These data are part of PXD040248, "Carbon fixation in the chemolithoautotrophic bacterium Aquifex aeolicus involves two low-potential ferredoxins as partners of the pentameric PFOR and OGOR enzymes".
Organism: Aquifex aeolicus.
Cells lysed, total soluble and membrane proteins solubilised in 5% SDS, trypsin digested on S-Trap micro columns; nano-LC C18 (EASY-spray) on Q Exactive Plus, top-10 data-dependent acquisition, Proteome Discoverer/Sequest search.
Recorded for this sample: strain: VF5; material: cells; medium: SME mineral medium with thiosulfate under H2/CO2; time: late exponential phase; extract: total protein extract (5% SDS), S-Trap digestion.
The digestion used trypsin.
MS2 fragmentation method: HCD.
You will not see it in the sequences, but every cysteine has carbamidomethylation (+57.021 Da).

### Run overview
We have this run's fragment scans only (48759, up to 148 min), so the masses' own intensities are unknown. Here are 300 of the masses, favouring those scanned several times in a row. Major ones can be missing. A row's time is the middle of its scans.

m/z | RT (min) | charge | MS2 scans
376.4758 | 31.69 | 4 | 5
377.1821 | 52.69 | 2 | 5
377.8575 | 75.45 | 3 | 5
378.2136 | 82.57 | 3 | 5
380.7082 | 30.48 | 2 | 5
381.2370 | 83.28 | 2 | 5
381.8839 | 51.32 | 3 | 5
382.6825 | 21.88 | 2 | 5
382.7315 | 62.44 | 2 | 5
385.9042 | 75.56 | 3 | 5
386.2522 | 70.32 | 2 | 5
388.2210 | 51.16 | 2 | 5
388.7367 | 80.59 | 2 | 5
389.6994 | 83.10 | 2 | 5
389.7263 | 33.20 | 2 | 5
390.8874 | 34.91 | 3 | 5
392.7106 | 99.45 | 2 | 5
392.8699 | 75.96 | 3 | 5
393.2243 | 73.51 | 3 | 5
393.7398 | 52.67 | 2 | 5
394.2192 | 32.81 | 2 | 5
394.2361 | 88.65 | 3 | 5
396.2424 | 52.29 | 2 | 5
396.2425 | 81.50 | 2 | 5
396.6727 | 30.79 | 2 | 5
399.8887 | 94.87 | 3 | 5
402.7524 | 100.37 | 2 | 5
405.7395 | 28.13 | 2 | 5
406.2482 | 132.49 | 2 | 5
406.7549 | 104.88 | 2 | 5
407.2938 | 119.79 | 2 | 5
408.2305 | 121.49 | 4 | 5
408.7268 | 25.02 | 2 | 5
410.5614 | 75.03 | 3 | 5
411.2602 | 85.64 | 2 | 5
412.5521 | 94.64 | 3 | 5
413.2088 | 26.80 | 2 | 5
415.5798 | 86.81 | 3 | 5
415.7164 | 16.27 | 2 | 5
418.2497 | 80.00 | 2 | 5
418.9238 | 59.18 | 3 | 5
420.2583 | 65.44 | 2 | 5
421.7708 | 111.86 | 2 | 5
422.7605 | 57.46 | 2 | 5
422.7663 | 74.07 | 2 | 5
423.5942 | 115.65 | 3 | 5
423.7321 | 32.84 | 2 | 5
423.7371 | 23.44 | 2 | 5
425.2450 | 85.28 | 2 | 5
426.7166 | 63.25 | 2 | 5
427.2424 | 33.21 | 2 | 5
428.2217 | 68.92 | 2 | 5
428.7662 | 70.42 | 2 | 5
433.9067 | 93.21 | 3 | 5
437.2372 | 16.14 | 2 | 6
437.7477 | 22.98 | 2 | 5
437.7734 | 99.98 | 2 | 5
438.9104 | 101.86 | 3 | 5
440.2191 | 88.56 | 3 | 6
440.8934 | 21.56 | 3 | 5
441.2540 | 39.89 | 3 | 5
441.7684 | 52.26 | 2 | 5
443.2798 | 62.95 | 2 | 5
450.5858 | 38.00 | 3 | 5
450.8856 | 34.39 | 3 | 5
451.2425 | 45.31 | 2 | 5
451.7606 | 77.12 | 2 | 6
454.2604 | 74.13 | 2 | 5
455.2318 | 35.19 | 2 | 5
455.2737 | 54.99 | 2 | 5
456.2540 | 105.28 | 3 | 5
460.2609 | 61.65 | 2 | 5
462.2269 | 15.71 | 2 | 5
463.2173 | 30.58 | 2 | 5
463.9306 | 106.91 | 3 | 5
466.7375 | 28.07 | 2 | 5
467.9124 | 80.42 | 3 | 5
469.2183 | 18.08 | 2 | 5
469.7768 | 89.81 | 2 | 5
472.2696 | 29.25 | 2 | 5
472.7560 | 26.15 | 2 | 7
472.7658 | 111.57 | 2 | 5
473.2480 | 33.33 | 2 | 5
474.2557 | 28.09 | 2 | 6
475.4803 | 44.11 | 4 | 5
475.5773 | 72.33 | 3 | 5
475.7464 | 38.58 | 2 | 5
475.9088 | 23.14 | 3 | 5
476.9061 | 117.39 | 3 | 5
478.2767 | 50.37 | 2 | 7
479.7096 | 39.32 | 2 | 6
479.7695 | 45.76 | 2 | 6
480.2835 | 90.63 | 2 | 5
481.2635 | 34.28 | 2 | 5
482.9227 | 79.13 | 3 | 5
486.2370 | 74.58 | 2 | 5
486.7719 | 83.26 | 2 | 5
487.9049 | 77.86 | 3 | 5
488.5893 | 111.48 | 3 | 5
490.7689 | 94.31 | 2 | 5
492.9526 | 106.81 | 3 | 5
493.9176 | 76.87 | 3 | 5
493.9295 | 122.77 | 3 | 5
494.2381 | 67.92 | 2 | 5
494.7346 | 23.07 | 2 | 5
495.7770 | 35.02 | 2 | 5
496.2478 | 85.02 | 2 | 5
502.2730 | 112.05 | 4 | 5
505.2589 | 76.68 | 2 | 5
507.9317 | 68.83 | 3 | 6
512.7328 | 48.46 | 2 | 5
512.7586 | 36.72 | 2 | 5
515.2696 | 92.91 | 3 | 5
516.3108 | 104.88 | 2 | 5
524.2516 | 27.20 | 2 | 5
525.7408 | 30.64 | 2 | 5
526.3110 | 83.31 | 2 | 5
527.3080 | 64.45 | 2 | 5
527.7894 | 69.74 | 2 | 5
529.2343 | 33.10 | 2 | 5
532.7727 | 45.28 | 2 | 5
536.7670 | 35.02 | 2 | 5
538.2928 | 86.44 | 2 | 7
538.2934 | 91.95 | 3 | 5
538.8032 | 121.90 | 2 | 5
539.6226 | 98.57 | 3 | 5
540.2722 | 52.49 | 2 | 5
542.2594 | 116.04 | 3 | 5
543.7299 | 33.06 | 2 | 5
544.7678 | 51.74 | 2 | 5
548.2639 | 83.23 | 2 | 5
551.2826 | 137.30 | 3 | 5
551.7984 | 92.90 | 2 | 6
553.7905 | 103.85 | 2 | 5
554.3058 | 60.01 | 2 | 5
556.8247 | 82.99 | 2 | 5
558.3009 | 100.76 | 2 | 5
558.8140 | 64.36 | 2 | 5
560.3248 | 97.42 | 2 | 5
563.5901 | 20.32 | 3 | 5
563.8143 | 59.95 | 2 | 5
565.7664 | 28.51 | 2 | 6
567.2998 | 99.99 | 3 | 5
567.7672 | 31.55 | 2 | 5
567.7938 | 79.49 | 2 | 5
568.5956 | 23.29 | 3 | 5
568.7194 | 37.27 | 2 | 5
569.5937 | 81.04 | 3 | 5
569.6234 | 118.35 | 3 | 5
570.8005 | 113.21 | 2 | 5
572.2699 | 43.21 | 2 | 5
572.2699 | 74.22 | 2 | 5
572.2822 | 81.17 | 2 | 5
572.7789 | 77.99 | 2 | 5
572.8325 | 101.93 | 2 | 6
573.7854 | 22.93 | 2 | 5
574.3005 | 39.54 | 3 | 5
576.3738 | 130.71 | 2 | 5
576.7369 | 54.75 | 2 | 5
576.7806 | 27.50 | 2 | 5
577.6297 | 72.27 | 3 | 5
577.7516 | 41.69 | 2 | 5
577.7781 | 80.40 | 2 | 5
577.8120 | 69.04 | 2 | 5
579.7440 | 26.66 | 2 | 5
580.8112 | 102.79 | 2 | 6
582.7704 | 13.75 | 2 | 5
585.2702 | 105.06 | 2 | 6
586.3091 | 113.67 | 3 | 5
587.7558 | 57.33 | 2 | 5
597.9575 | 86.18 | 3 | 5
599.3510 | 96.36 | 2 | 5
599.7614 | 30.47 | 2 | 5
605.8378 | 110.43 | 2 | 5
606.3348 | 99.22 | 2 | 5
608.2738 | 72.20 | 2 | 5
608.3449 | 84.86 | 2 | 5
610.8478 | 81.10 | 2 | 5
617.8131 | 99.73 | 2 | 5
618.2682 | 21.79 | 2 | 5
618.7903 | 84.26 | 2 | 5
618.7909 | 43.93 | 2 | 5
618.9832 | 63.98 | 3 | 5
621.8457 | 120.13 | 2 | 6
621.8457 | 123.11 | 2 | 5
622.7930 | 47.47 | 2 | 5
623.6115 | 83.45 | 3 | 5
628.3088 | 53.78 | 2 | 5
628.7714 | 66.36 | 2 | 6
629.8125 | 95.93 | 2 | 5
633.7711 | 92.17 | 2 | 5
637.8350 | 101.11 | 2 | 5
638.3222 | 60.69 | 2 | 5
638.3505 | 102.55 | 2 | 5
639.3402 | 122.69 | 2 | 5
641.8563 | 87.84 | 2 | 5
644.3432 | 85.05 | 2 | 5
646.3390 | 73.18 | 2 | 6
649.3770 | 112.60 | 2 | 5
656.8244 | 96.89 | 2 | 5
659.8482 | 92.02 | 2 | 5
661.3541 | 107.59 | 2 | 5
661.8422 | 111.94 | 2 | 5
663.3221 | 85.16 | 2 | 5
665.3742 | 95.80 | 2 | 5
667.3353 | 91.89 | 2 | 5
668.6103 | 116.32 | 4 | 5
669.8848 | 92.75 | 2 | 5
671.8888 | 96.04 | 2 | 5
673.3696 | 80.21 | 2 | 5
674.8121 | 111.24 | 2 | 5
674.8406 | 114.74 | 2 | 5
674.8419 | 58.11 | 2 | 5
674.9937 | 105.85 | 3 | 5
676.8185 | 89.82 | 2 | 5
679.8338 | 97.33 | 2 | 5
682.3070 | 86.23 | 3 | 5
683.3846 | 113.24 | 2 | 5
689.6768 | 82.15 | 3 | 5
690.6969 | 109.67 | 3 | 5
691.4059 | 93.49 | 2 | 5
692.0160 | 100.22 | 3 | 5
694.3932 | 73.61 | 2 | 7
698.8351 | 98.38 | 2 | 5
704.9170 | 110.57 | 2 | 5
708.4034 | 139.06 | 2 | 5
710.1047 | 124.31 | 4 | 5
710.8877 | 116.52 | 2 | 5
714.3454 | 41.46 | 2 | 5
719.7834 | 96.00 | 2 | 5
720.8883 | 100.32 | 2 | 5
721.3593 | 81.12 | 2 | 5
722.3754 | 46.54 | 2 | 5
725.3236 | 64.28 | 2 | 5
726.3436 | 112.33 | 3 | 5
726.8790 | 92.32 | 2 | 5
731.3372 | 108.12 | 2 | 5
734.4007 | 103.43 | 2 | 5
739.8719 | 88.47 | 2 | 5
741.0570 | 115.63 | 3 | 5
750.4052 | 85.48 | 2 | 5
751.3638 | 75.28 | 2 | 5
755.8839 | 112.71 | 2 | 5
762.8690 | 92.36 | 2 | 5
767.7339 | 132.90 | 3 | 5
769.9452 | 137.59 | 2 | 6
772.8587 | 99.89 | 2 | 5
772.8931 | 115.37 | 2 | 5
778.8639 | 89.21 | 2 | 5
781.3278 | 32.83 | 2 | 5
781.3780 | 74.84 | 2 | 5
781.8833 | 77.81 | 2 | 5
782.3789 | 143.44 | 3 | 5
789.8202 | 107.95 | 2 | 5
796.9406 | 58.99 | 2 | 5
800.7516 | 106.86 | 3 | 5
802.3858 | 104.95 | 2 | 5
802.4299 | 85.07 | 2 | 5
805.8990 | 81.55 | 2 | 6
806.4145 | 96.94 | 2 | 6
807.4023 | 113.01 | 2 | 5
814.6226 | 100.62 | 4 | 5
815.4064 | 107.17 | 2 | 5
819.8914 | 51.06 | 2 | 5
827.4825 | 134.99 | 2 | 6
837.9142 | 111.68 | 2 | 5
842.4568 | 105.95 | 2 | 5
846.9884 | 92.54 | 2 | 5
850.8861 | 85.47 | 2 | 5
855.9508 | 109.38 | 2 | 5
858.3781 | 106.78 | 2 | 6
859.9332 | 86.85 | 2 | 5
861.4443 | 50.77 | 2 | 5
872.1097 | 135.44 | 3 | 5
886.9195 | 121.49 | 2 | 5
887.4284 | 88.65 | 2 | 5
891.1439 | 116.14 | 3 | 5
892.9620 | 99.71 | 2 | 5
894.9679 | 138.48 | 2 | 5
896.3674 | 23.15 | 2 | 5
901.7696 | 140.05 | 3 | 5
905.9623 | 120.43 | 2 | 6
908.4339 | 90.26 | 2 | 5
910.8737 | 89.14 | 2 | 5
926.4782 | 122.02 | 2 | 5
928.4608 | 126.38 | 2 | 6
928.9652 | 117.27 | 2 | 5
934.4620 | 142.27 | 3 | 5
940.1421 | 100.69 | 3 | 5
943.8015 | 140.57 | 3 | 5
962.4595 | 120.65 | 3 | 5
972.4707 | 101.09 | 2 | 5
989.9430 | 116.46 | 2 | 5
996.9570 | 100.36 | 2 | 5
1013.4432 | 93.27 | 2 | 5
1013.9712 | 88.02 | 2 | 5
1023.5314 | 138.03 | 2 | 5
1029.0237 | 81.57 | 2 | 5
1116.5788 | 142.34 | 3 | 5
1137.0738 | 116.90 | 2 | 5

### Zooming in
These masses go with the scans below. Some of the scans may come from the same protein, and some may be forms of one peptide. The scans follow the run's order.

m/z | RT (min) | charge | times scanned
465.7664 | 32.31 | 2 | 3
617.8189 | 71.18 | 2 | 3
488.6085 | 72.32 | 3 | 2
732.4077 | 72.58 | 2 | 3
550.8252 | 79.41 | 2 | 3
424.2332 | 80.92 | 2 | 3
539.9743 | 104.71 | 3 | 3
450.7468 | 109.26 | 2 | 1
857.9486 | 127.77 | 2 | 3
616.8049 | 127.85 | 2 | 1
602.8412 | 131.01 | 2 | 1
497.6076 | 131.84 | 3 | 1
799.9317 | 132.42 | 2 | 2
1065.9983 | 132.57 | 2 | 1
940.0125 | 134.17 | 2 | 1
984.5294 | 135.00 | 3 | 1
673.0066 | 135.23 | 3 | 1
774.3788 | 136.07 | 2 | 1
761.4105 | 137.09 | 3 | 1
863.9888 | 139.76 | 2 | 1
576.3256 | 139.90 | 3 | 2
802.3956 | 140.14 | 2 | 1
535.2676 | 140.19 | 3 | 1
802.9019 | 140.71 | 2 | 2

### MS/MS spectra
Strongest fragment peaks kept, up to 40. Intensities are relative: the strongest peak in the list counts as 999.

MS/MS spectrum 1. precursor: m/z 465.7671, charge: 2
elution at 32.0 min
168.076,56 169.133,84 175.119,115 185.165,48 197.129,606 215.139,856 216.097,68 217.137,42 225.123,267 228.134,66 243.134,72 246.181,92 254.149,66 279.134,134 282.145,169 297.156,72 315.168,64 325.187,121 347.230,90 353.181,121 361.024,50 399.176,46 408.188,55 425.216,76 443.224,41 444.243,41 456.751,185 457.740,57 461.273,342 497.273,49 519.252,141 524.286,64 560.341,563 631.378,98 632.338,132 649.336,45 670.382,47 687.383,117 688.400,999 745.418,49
Candidates, best first:
1. EIGAVNTVK: high, 99%
What each peak is: y_7 = 688.400 | a_2 = 215.139 | y_5 = 560.341 | y_4 = 461.273 | b_2-18 = 225.123 | b_3-18 = 282.145 | b_4-18 = 353.181 | y_6 = 631.378 | y_2 = 246.181 | y_3 = 347.230 | internal VNT-18 = 297.156 | b_2 = 243.134 | internal NT = 216.097 | internal GAV = 228.134 | internal VNT = 315.168 | y_4-17 = 444.243

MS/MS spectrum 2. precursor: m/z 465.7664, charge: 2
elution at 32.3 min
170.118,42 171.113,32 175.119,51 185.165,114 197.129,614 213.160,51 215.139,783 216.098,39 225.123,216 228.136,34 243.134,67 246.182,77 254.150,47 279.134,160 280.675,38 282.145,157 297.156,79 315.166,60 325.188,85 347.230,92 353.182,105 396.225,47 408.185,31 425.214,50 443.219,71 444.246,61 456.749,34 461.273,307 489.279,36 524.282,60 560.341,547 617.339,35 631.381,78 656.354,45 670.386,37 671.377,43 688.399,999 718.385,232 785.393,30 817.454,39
The same precursor as scan 1 and at about the same time. Recurring here: scan 1's b_2, y_2, y_3, y_4, y_5, y_6 and y_7.
Candidates, best first:
1. EIGAVNTVK: high, 99%
What each peak is: y_7 = 688.399 | a_2 = 215.139 | y_5 = 560.341 | y_4 = 461.273 | b_2-18 = 225.123 | b_3-18 = 282.145 | b_4-18 = 353.182 | y_3 = 347.230 | internal VNT-18 = 297.156 | y_6 = 631.381 | y_2 = 246.182 | b_2 = 243.134 | y_4-17 = 444.246 | internal VNT = 315.166 | y_7-17 = 671.377 | internal NT = 216.098 | y_5^2 = 280.675 | y_7-18 = 670.386 | internal GAV = 228.136 | internal IG = 171.113

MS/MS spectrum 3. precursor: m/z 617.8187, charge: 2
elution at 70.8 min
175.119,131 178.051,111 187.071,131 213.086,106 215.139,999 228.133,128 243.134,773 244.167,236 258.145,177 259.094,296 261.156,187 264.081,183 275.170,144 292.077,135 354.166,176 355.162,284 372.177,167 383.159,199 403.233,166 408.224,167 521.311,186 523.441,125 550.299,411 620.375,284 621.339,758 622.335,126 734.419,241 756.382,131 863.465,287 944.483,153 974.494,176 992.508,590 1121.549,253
Candidates, best first:
1. LEEEIAFQQK: high, 99%
What each peak is: a_2 = 215.139 | b_2 = 243.134 | y_5 = 621.339 | y_8 = 992.508 | y_4 = 550.299 | internal EE = 259.094 | y_7 = 863.465 | y_9 = 1121.549 | y_6 = 734.419 | y_2-17 = 258.145 | y_8-18 = 974.494 | b_3-18 = 354.166 | b_3 = 372.177 | y_3 = 403.233 | y_2 = 275.170

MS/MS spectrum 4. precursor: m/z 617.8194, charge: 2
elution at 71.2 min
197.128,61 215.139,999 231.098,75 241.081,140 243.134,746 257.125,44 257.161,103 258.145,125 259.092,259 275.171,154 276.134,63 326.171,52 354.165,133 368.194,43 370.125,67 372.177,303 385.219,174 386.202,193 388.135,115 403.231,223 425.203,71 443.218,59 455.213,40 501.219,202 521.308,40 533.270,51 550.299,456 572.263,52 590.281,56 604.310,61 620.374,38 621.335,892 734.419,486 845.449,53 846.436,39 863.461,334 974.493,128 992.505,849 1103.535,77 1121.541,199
Same precursor as scan 3 and at about the same time. The peaks in common include that scan's y_2, y_3, y_4, y_5, y_6, y_7, y_8 and y_9.
Candidates, best first:
1. LEEEIAFQQK: high, 99%
What each peak is: a_2 = 215.139 | y_5 = 621.335 | y_8 = 992.505 | b_2 = 243.134 | y_6 = 734.419 | y_4 = 550.299 | y_7 = 863.461 | b_3 = 372.177 | internal EE = 259.092 | y_3 = 403.231 | b_4 = 501.219 | y_9 = 1121.541 | y_3-17 = 386.202 | y_3-18 = 385.219 | y_2 = 275.171 | internal EE-18 = 241.081 | b_3-18 = 354.165 | y_8-18 = 974.493 | y_2-17 = 258.145 | internal EEE = 388.135 | y_2-18 = 257.161 | y_9-18 = 1103.535 | internal EE-28 = 231.098 | internal EEE-18 = 370.125 | internal FQ = 276.134 | y_5-17 = 604.310 | y_7-18 = 845.449 | y_4-17 = 533.270 | internal QQ = 257.125 | y_7-17 = 846.436

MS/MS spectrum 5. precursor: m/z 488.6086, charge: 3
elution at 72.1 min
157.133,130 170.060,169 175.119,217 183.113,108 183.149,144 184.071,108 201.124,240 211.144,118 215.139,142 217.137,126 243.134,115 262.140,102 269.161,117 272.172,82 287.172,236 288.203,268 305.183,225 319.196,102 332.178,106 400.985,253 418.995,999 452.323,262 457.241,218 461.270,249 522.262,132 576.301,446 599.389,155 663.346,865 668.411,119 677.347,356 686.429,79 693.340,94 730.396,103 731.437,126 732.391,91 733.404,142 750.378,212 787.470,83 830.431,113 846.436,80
Candidates, best first:
1. KPILFSTTDGVGTK: high, 99%
What each peak is: y_6 = 576.301 | y_7 = 677.347 | b_4 = 452.323 | y_5 = 461.270 | y_3-18 = 287.172 | y_3 = 305.183 | b_5 = 599.389 | b_6-18 = 668.411 | b_7 = 787.470 | b_6 = 686.429

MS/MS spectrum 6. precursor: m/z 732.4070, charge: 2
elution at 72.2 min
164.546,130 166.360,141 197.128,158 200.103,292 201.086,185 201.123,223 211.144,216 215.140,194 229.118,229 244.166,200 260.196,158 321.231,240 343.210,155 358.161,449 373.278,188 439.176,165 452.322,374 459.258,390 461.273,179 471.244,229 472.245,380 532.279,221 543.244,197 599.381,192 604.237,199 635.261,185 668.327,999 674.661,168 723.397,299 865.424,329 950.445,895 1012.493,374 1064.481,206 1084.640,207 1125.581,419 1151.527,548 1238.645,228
Same neutral mass as scan 5, at another charge and at about the same time. Recurring here: scan 5's b_4, b_5 and y_5.
Candidates, best first:
1. KPILFSTTDGVGTK: fairly high, 90%
What each peak is: y_11 = 1125.581 | y_10 = 1012.493 | b_4 = 452.322 | y_9 = 865.424 | p-18^2 = 723.397 | b_3-18 = 321.231 | y_12 = 1238.645 | b_5 = 599.381 | y_5 = 461.273
Further peaks fit a co-eluting peptide: AAGISNPEGIEYDK, charge 2, m/z 732.35; its peaks: b_3 = 200.103 | y_8 = 950.445 | y_9 = 1064.481 | y_10 = 1151.527

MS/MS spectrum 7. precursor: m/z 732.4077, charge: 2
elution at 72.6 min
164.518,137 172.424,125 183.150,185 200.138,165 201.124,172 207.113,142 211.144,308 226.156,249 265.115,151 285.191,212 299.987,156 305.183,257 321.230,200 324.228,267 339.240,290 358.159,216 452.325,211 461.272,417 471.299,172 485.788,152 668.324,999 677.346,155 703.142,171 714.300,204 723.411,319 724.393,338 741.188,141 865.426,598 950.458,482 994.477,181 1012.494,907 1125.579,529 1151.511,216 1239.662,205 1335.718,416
The same precursor as scan 6 and at about the same time. Shared peaks include that scan's b_4, y_5, y_9, y_10 and y_11.
Candidates, best first:
1. KPILFSTTDGVGTK: high, 99%
What each peak is: y_10 = 1012.494 | y_9 = 865.426 | y_11 = 1125.579 | y_5 = 461.272 | y_13 = 1335.718 | p-18^2 = 723.411 | internal PI = 211.144 | b_3 = 339.240 | internal PIL = 324.228 | y_3 = 305.183 | b_2 = 226.156 | b_4 = 452.325 | b_3-18 = 321.230 | internal PI-28 = 183.150 | y_10-18 = 994.477 | internal PILF = 471.299 | y_7 = 677.346

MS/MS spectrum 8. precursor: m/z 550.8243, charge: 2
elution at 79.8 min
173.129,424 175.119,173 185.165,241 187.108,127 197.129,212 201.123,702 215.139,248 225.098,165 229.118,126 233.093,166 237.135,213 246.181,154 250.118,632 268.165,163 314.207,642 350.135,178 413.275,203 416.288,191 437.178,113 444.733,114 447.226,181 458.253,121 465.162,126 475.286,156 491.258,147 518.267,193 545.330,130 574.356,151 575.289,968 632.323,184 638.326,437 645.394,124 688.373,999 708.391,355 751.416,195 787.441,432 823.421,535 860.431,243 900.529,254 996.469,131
Candidates, best first:
1. SILVLGAGGASR: high, 99%
What each peak is: y_8 = 688.373 | y_7 = 575.289 | b_2 = 201.123 | b_3 = 314.207 | y_9 = 787.441 | a_2 = 173.129 | y_10 = 900.529 | b_4 = 413.275 | y_6 = 518.267 | y_5 = 447.226 | y_1 = 175.119

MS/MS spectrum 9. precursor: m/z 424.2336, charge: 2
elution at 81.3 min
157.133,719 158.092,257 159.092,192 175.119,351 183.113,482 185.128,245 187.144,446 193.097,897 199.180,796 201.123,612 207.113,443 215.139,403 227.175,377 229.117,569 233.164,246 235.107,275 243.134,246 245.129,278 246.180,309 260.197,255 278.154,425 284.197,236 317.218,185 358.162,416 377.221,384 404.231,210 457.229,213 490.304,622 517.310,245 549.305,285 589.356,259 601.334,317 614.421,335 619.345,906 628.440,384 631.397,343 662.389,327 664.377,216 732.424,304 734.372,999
Candidates, best first:
1. LDLEVMK: fairly high, 85%
2. LDELVMK: very low, 10%
The order of two neighbouring residues is in doubt.
What each peak is for the first candidate: y_6 = 734.372 | y_5 = 619.345 | a_2 = 201.123 | b_2 = 229.117 | y_2 = 278.154 | internal DLE = 358.162 | y_3 = 377.221 | y_5-18 = 601.334 | internal DLEV = 457.229

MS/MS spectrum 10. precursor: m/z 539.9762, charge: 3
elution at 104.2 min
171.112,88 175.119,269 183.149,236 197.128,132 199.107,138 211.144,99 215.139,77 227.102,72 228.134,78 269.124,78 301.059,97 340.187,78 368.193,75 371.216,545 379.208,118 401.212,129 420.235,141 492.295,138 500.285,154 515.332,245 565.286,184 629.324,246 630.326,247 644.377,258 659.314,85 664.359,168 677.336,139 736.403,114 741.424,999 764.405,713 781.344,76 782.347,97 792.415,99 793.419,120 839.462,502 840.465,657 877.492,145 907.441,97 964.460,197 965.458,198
Candidates, best first:
1. GIAHITGGGIPENLIR: high, 99%
What each peak is: y_6 = 741.424 | b_9 = 764.405 | y_6^2 = 371.216 | y_1 = 175.119 | y_5 = 644.377 | y_4 = 515.332 | internal IP-28 = 183.149 | b_10 = 877.492 | internal PE-28 = 199.107 | b_5 = 492.295 | internal IT-18 = 197.128 | b_4 = 379.208 | internal IP = 211.144 | b_2 = 171.112 | internal NL = 228.134 | internal IPE = 340.187 | internal IT = 215.139 | internal PE = 227.102
Further peaks fit a co-eluting peptide: VGGATYQVPIEVPER, charge 3, m/z 538.95; its peaks: y_3 = 401.212 | y_4 = 500.285 | y_5 = 629.324 | y_7 = 839.462

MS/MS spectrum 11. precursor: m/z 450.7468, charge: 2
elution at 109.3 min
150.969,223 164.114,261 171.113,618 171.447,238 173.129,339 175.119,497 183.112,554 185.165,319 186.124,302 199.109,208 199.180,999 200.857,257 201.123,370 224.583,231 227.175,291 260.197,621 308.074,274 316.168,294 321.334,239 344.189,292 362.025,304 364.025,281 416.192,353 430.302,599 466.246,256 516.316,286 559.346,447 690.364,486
Candidates, best first:
1. (pyro)-QVMEGIIK: medium, 75%
What each peak is: y_2 = 260.197 | y_4 = 430.302 | a_2 = 183.112 | y_5 = 559.346

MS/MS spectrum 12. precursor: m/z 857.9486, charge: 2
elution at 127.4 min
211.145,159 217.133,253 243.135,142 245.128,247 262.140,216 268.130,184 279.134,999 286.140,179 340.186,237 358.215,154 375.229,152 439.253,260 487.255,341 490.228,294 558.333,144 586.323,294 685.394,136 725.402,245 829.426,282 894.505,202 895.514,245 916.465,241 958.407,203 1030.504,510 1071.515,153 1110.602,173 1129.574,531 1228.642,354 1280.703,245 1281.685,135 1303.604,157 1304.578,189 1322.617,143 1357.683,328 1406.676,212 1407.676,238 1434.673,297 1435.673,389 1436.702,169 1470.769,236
Candidates, best first:
1. FPLEVVNSPEEVIDK: high, 99%
What each peak is: y_10 = 1129.574 | y_9 = 1030.504 | y_11 = 1228.642 | b_4 = 487.255 | y_12 = 1357.683 | b_5 = 586.323 | y_7 = 829.426 | internal PLEV = 439.253 | a_2 = 217.133 | b_2 = 245.128 | y_8 = 916.465 | internal PLE = 340.186 | y_13 = 1470.769 | y_2 = 262.140 | internal PL = 211.145 | b_3 = 358.215 | internal LE = 243.135 | b_6 = 685.394

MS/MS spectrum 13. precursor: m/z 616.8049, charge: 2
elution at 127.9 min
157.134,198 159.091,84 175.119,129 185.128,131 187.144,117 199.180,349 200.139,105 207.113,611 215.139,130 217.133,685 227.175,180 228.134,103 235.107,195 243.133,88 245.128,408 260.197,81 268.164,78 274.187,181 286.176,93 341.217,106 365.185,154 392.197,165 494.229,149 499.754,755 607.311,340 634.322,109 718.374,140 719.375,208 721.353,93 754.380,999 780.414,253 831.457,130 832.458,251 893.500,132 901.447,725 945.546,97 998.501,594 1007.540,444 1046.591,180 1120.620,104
Candidates, best first:
1. YAPFFLESMK: high, 99%
What each peak is: y_6 = 754.380 | y_8^2 = 499.754 | y_7 = 901.447 | internal PF-28 = 217.133 | a_2 = 207.113 | y_8 = 998.501 | internal PF = 245.128 | y_5 = 607.311 | b_2 = 235.107 | internal PFF = 392.197 | y_3 = 365.185 | y_4 = 494.229 | internal LE-28 = 215.139 | internal PFFLE = 634.322 | internal PFFLES = 721.353 | internal LE = 243.133

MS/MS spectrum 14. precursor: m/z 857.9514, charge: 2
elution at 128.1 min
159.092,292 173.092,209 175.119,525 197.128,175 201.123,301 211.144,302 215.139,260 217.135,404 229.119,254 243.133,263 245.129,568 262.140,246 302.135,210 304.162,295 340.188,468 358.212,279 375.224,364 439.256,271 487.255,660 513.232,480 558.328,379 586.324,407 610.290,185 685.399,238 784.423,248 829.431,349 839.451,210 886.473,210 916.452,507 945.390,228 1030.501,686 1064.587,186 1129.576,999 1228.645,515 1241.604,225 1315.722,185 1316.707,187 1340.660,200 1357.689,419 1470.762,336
The same precursor as scan 12. Shared peaks include that scan's y_2, y_7, y_8, y_9, y_10, y_11, y_12 and y_13.
Candidates, best first:
1. FPLEVVNSPEEVIDK: high, 99%
What each peak is: y_10 = 1129.576 | y_9 = 1030.501 | b_4 = 487.255 | b_2 = 245.129 | y_11 = 1228.645 | y_8 = 916.452 | internal PLE = 340.188 | y_12 = 1357.689 | b_5 = 586.324 | a_2 = 217.135 | a_5 = 558.328 | y_3 = 375.224 | y_7 = 829.431 | y_13 = 1470.762 | internal PL = 211.144 | internal EV-28 = 201.123 | b_3 = 358.212 | internal PLEV = 439.256 | internal LE = 243.133 | internal LE-28 = 215.139 | internal EV = 229.119 | y_14^2 = 784.423 | y_2 = 262.140 | b_6 = 685.399 | b_11 = 1241.604 | b_8 = 886.473 | b_12 = 1340.660

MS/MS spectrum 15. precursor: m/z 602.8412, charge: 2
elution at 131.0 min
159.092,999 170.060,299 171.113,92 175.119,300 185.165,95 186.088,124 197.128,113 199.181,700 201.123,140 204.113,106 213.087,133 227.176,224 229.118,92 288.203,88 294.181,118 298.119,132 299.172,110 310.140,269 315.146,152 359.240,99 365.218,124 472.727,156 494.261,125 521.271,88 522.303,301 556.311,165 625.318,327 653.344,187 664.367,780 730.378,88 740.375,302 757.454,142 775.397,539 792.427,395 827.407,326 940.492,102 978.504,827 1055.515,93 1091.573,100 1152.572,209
Candidates, best first:
1. LLWQGIEAFK: high, 99%
What each peak is: imm. W = 159.092 | y_8 = 978.504 | y_6 = 664.367 | a_2 = 199.181 | y_7-17 = 775.397 | y_7 = 792.427 | b_2 = 227.176 | internal WQ = 315.146 | y_4 = 494.261 | internal QG = 186.088 | y_3 = 365.218 | y_2 = 294.181 | internal QGI = 299.172 | internal GI = 171.113

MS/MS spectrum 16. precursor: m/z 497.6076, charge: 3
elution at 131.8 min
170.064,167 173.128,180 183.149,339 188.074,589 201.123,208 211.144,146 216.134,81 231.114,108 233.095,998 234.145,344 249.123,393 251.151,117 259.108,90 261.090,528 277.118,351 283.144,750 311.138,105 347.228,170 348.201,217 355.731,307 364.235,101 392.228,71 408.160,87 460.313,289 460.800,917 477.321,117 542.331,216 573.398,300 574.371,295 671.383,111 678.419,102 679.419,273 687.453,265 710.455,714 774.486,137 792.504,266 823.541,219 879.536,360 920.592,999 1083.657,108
Candidates, best first:
1. MEFYPIHILLSK: high, 99%
What each peak is: y_8 = 920.592 | a_2 = 233.095 | y_8^2 = 460.800 | internal FY-28 = 283.144 | y_6 = 710.455 | b_2 = 261.090 | internal EF-28 = 249.123 | internal EF = 277.118 | y_2 = 234.145 | internal PI-28 = 183.149 | y_6^2 = 355.731 | y_5 = 573.398 | internal PIHIL = 574.371 | y_4 = 460.313 | internal PIHILL = 687.453 | y_7 = 823.541 | internal PIH = 348.201 | y_9^2 = 542.331 | internal LS = 201.123 | internal LS-28 = 173.128 | y_3 = 347.228 | internal PI = 211.144 | internal IHIL = 477.321 | internal IH = 251.151 | y_11-18^2 = 671.383 | y_9 = 1083.657 | internal FY = 311.138 | internal IHI = 364.235 | internal EF-18 = 259.108 | b_3 = 408.160 | y_2-18 = 216.134

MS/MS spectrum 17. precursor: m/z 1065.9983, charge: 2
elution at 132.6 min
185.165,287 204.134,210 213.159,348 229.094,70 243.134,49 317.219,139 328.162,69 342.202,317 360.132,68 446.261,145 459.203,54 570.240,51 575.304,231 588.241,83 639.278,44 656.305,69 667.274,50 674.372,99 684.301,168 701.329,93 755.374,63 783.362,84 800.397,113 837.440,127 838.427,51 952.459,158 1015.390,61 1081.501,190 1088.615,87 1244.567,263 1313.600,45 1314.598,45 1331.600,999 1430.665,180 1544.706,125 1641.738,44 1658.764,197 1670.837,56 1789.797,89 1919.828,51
Candidates, best first:
1. VLEMNNVSYEDYVEELGK: high, 99%
What each peak is: y_11 = 1331.600 | b_2 = 213.159 | b_3 = 342.202 | a_2 = 185.165 | y_10 = 1244.567 | y_5 = 575.304 | y_2 = 204.134 | y_14 = 1658.764 | y_9 = 1081.501 | y_12 = 1430.665 | b_6-17 = 684.301 | y_8 = 952.459 | y_4 = 446.261 | y_3 = 317.219 | y_7 = 837.440 | y_13 = 1544.706 | b_7 = 800.397 | y_6 = 674.372 | b_6 = 701.329 | y_15 = 1789.797 | internal NN = 229.094 | internal NNV = 328.162 | internal MNN = 360.132 | internal MNNV = 459.203 | internal LE = 243.134 | y_11-18 iso1 = 1314.598 | y_11-18 = 1313.600 | y_14-17 = 1641.738

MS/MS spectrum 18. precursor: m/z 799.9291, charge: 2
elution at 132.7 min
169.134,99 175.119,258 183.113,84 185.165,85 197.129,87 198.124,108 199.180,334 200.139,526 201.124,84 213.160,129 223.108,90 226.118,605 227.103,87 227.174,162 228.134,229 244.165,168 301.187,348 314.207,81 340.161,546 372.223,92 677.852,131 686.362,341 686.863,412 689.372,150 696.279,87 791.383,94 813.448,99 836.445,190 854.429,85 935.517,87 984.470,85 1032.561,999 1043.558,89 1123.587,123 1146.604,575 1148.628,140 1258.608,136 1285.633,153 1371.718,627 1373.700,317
Candidates, best first:
1. NIPQNPVFSWIQR: high, 99%
What each peak is: y_8 = 1032.561 | y_11 = 1371.718 | internal PQ = 226.118 | y_9 = 1146.604 | internal PQN = 340.161 | a_2 = 200.139 | y_11^2 iso1 = 686.863 | y_11^2 = 686.362 | y_1 = 175.119 | b_2 = 228.134 | y_6 = 836.445 | y_5 = 689.372 | y_11-17^2 = 677.852 | internal PQ-28 = 198.124 | internal PV-28 = 169.134 | internal PV = 197.129 | y_7 = 935.517

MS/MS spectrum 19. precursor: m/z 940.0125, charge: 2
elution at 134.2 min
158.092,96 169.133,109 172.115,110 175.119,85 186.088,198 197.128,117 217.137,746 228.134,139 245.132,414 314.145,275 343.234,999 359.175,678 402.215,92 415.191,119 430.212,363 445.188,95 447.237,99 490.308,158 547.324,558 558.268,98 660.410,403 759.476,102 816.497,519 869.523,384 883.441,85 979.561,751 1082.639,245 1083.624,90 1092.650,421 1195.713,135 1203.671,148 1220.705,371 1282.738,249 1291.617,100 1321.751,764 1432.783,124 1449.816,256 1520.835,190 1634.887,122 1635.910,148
Candidates, best first:
1. MINAQTQLYGVIGFPVK: high, 99%
What each peak is: y_3 = 343.234 | y_12 = 1321.751 | y_9 = 979.561 | a_2 = 217.137 | b_3 = 359.175 | y_5 = 547.324 | y_8 = 816.497 | y_10 = 1092.650 | b_2 = 245.132 | y_6 = 660.410 | y_11 = 1220.705 | b_4 = 430.212 | internal NAQ = 314.145 | y_13 = 1449.816 | internal NA = 186.088 | y_14 = 1520.835 | y_11-17 = 1203.671 | internal IN = 228.134 | y_13-17 = 1432.783 | y_15 = 1634.887 | internal NAQT = 415.191 | internal PV = 197.128 | internal PV-28 = 169.133 | y_7 = 759.476 | b_5 = 558.268 | internal NA-28 = 158.092 | a_4 = 402.215 | b_8-17 = 883.441

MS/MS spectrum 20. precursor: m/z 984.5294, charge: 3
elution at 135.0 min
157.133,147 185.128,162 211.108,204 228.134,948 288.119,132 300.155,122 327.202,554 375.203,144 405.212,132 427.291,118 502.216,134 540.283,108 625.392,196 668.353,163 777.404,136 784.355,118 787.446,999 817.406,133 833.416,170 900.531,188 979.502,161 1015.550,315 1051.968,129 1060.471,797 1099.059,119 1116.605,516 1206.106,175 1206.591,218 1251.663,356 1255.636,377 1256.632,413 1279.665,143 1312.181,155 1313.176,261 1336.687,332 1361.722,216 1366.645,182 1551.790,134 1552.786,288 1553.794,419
Candidates, best first:
1. VQVIVN(deam)TTSVGLKDKDPEIFNYDLIK selected as M+2: low, 60%
What each peak is: b_2 = 228.134 | b_3 = 327.202 | y_22^2 = 1255.636 | y_10 = 1251.663 | b_24-18^2 = 1336.687 | y_24^2 = 1361.722 | b_2-17 = 211.108 | y_21^2 = 1206.106 | y_23^2 = 1312.181 | internal IFN = 375.203

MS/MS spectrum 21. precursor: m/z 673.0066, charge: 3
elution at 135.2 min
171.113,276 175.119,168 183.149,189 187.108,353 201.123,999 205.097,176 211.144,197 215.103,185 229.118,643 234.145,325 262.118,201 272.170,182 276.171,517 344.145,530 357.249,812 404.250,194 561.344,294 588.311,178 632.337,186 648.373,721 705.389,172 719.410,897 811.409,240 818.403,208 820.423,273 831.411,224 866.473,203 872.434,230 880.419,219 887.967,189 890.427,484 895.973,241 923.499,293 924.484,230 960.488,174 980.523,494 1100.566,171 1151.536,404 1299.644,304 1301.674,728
Candidates, best first:
1. KEFNLEEFGGFASGFPIK: high, 99%
What each peak is: y_7 = 719.410 | y_3 = 357.249 | y_6 = 648.373 | y_10 = 980.523 | b_7 = 890.427 | b_10 = 1151.536 | y_5 = 561.344 | y_9 = 923.499 | y_8 = 866.473 | internal FGG = 262.118 | b_5 = 632.337

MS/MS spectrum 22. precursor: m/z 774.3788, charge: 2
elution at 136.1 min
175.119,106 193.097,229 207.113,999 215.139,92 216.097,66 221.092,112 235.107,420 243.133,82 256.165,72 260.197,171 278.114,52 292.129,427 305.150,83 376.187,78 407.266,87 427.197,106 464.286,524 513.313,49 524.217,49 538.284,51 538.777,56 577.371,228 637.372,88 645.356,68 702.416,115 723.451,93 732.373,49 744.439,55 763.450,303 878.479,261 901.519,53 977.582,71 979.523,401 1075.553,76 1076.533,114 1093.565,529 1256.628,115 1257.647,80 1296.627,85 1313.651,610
Candidates, best first:
1. AYGYNTDWIGFLK: high, 99%
What each peak is: a_2 = 207.113 | y_11 = 1313.651 | y_9 = 1093.565 | y_4 = 464.286 | b_3 = 292.129 | b_2 = 235.107 | y_8 = 979.523 | y_6 = 763.450 | y_7 = 878.479 | internal YG-28 = 193.097 | y_5 = 577.371 | y_2 = 260.197 | y_10 = 1256.628 | y_9-17 = 1076.533 | internal YG = 221.092 | y_3 = 407.266 | y_11-17 = 1296.627 | y_9-18 = 1075.553 | internal NT = 216.097 | y_9-17^2 = 538.777 | internal YN = 278.114 | y_9-18^2 = 538.284

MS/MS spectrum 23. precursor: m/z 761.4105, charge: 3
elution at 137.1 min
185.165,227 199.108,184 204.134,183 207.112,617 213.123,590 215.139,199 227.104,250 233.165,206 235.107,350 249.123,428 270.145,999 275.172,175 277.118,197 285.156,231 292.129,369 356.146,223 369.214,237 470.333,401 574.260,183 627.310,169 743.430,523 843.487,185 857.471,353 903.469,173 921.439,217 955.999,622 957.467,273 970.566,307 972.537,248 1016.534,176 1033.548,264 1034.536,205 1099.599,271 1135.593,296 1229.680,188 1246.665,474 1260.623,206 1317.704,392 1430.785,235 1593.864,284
Candidates, best first:
1. YAGLNAVYLAFEINPEELKK: high, 99%
What each peak is: a_2 = 207.112 | y_6 = 743.430 | y_10 = 1246.665 | y_11 = 1317.704 | b_3 = 292.129 | y_7 = 857.471 | b_2 = 235.107 | y_8 = 970.566 | y_13 = 1593.864 | y_9 = 1099.599 | y_12 = 1430.785 | internal GLN = 285.156 | internal PEE = 356.146

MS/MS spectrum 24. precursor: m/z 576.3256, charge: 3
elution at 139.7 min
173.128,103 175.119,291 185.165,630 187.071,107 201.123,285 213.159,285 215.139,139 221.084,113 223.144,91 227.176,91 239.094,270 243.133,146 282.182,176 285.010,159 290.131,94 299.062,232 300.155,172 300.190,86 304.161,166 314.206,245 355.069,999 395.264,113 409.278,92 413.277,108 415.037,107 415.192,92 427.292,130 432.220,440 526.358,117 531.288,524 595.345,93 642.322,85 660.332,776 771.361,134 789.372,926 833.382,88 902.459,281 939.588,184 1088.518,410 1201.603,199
Candidates, best first:
1. LVSLILGELEEVQER: high, 99%
What each peak is: y_6 = 789.372 | y_5 = 660.332 | a_2 = 185.165 | y_4 = 531.288 | y_3 = 432.220 | y_9 = 1088.518 | y_1 = 175.119 | b_2 = 213.159 | internal SL = 201.123 | y_7 = 902.459 | internal SLI = 314.206 | y_10 = 1201.603 | b_3-18 = 282.182 | internal LGE = 300.155 | y_2 = 304.161 | internal EL = 243.133 | internal EL-28 = 215.139 | y_6-18 = 771.361 | internal SLIL = 427.292 | b_5 = 526.358 | b_4-18 = 395.264 | b_4 = 413.277 | internal GE = 187.071 | internal SL-28 = 173.128 | y_3-17 = 415.192 | internal LI = 227.176 | b_3 = 300.190 | y_5-18 = 642.322

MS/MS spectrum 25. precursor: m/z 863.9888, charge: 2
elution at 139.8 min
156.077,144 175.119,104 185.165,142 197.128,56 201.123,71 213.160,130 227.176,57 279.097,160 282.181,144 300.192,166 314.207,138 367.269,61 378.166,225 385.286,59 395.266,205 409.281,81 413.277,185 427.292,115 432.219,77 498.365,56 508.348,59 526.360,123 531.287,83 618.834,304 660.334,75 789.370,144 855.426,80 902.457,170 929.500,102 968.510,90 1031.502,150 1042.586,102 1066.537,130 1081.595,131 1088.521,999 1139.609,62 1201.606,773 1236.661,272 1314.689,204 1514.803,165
The same neutral mass as scan 24, in a different charge state and at about the same time. Shared peaks include scan 24's y_1, y_3, y_4, y_5, y_6, y_7, y_9 and y_10.
Candidates, best first:
1. LVSLILGELEEVQER: fairly high, 90%
What each peak is: y_9 = 1088.521 | y_10 = 1201.606 | b_4-18 = 395.266 | y_11 = 1314.689 | b_4 = 413.277 | y_7 = 902.457 | b_3 = 300.192 | y_13 = 1514.803 | y_8 = 1031.502 | b_3-18 = 282.181 | y_6 = 789.370 | a_2 = 185.165 | internal SLI = 314.207 | b_2 = 213.160 | b_5 = 526.360 | internal SLIL = 427.292 | y_1 = 175.119 | y_4 = 531.287 | y_3 = 432.219 | y_5 = 660.334 | internal SL = 201.123 | b_5-18 = 508.348 | internal LI = 227.176 | a_5 = 498.365

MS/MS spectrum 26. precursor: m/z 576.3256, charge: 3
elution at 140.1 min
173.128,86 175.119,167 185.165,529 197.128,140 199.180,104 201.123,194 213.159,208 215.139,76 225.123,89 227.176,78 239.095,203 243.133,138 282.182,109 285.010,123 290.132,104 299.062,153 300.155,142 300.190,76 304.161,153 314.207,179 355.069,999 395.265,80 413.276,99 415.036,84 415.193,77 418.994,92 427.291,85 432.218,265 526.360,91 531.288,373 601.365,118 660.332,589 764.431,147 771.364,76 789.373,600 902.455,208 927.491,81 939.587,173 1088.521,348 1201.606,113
Same precursor as scan 24 and at about the same time. Shared peaks include that scan's y_2, y_3, y_4, y_5, y_6, y_7, y_9 and y_10.
Candidates, best first:
1. LVSLILGELEEVQER: high, 99%
What each peak is: y_6 = 789.373 | y_5 = 660.332 | a_2 = 185.165 | y_4 = 531.288 | y_9 = 1088.521 | y_3 = 432.218 | y_7 = 902.455 | b_2 = 213.159 | internal SL = 201.123 | internal SLI = 314.207 | y_1 = 175.119 | y_2 = 304.161 | internal LGE = 300.155 | internal EL = 243.133 | y_10 = 1201.606 | b_3-18 = 282.182 | internal LI-28 = 199.180 | b_4 = 413.276 | b_5 = 526.360 | internal EL-18 = 225.123 | internal SL-28 = 173.128 | internal SLIL = 427.291 | b_4-18 = 395.265 | internal LI = 227.176 | y_3-17 = 415.193 | b_3 = 300.190 | y_6-18 = 771.364 | internal EL-28 = 215.139

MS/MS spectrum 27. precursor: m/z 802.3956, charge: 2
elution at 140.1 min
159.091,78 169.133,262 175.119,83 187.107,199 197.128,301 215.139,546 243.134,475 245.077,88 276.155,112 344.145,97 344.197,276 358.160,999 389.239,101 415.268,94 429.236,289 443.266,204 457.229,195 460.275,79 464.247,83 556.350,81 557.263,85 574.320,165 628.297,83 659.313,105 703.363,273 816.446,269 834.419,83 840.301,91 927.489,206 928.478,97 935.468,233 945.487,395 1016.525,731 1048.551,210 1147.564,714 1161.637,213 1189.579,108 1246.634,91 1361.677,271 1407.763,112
Candidates, best first:
1. LEDVMAEIENAIEK: high, 99%
What each peak is: b_3 = 358.160 | y_9 = 1016.525 | y_10 = 1147.564 | a_2 = 215.139 | b_2 = 243.134 | y_8 = 945.487 | a_4 = 429.236 | y_6 = 703.363 | y_7 = 816.446 | b_4 = 457.229 | y_5 = 574.320 | y_2 = 276.155 | b_6 = 659.313 | y_3 = 389.239 | internal EDV = 344.145 | y_11 = 1246.634 | internal ED = 245.077 | y_8-18^2 = 464.247 | y_4 = 460.275

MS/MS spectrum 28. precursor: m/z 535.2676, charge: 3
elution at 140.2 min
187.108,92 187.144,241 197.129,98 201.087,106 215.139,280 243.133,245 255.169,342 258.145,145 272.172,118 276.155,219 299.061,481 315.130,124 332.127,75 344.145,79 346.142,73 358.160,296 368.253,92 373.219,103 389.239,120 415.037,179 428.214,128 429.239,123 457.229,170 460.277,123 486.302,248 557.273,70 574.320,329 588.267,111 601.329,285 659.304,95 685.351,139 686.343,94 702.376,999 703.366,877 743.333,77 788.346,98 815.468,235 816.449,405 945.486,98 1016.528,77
The same neutral mass as scan 27, at another charge and at about the same time. The peaks in common include scan 27's y_2, y_3, y_4, y_5, y_6, y_7, y_8 and y_9.
Candidates, best first:
1. LEDVMAEIENAIEK: high, 99%
What each peak is: y_6 = 703.366 | y_7 = 816.449 | y_5 = 574.320 | b_3 = 358.160 | a_2 = 215.139 | b_2 = 243.133 | y_2 = 276.155 | b_4 = 457.229 | y_2-18 = 258.145 | y_6-18 = 685.351 | internal IENA = 428.214 | internal ENA = 315.130 | y_4 = 460.277 | y_3 = 389.239 | b_5 = 588.267 | internal AE = 201.087 | b_7 = 788.346 | y_8 = 945.486 | b_6 = 659.304 | y_6-17 = 686.343 | internal EDV = 344.145 | y_9 = 1016.528 | internal MAE = 332.127 | internal DVM = 346.142

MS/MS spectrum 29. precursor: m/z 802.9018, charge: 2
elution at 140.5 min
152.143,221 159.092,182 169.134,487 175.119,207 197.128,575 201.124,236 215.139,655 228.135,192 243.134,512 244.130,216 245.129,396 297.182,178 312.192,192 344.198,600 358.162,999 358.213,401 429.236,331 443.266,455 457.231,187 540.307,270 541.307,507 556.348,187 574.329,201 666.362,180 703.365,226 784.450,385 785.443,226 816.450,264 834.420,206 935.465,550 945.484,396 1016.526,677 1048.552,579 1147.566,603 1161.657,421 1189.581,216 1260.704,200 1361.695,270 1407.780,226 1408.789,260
Candidates, best first:
1. LEDVMAEIENAIEK selected as M+1: high, 99%
What each peak is: b_3 = 358.162 | y_9 = 1016.526 | a_2 = 215.139 | y_10 = 1147.566 | b_2 = 243.134 | y_8 = 945.484 | a_4 = 429.236 | y_7 = 816.450 | y_6 = 703.365 | y_5 = 574.329 | b_4 = 457.231

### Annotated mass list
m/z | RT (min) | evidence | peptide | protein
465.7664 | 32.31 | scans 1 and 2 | EIGAVNTVK | aroE
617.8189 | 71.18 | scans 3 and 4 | LEEEIAFQQK | aq_1631
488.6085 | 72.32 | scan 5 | KPILFSTTDGVGTK | purM
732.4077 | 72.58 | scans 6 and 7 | KPILFSTTDGVGTK | purM
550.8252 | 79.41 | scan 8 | SILVLGAGGASR | aroE
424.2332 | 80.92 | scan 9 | LDLEVMK | purM
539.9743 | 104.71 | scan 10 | GIAHITGGGIPENLIR | purM
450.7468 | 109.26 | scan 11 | (pyro)-QVMEGIIK (uncertain) | purM, if the peptide is right
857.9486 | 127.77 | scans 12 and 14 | FPLEVVNSPEEVIDK | aroE
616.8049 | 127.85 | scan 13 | YAPFFLESMK | aq_1631
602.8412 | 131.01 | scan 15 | LLWQGIEAFK | aroE
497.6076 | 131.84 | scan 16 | MEFYPIHILLSK | aq_1631
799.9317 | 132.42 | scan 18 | NIPQNPVFSWIQR | purM
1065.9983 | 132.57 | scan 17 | VLEMNNVSYEDYVEELGK | purM
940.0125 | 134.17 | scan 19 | MINAQTQLYGVIGFPVK | aroE
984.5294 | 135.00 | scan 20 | VQVIVN(deam)TTSVGLKDKDPEIFNYDLIK selected as M+2 (uncertain) | aroE, if the peptide is right
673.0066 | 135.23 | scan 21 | KEFNLEEFGGFASGFPIK | purM
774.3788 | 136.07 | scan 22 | AYGYNTDWIGFLK | aroE
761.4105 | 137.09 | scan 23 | YAGLNAVYLAFEINPEELKK | aroE
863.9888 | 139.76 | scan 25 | LVSLILGELEEVQER | aq_1631
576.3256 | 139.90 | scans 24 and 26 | LVSLILGELEEVQER | aq_1631
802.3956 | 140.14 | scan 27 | LEDVMAEIENAIEK | aq_1631
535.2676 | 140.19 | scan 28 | LEDVMAEIENAIEK | aq_1631
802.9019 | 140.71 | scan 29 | LEDVMAEIENAIEK selected as M+1 | aq_1631

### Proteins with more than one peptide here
- Scans 1, 2, 8, 12, 14, 15, 19, 22 and 23: 7 peptides of Shikimate dehydrogenase (NADP(+)) (aroE, O67049). These scans cover residues 1-17, 31-50, 86-94, 100-112, 125-136, 166-180 and 239-248 of its 269 residues. Scan 20 may belong here too.
- Scans 3, 4, 13, 16, 24, 25, 26, 27, 28 and 29: 5 peptides of Uncharacterized protein aq_1631 (aq_1631, O67553). These scans cover residues 1-22, 55-69, 96-105 and 115-128 of its 163 residues.
- Scans 5, 6, 7, 9, 10, 17, 18 and 21: 6 peptides of Phosphoribosylformylglycinamidine cyclo-ligase (purM, O66968). These scans cover residues 27-44, 48-61, 105-111, 191-208, 236-251 and 265-277 of its 331 residues. Scan 11 may belong here too.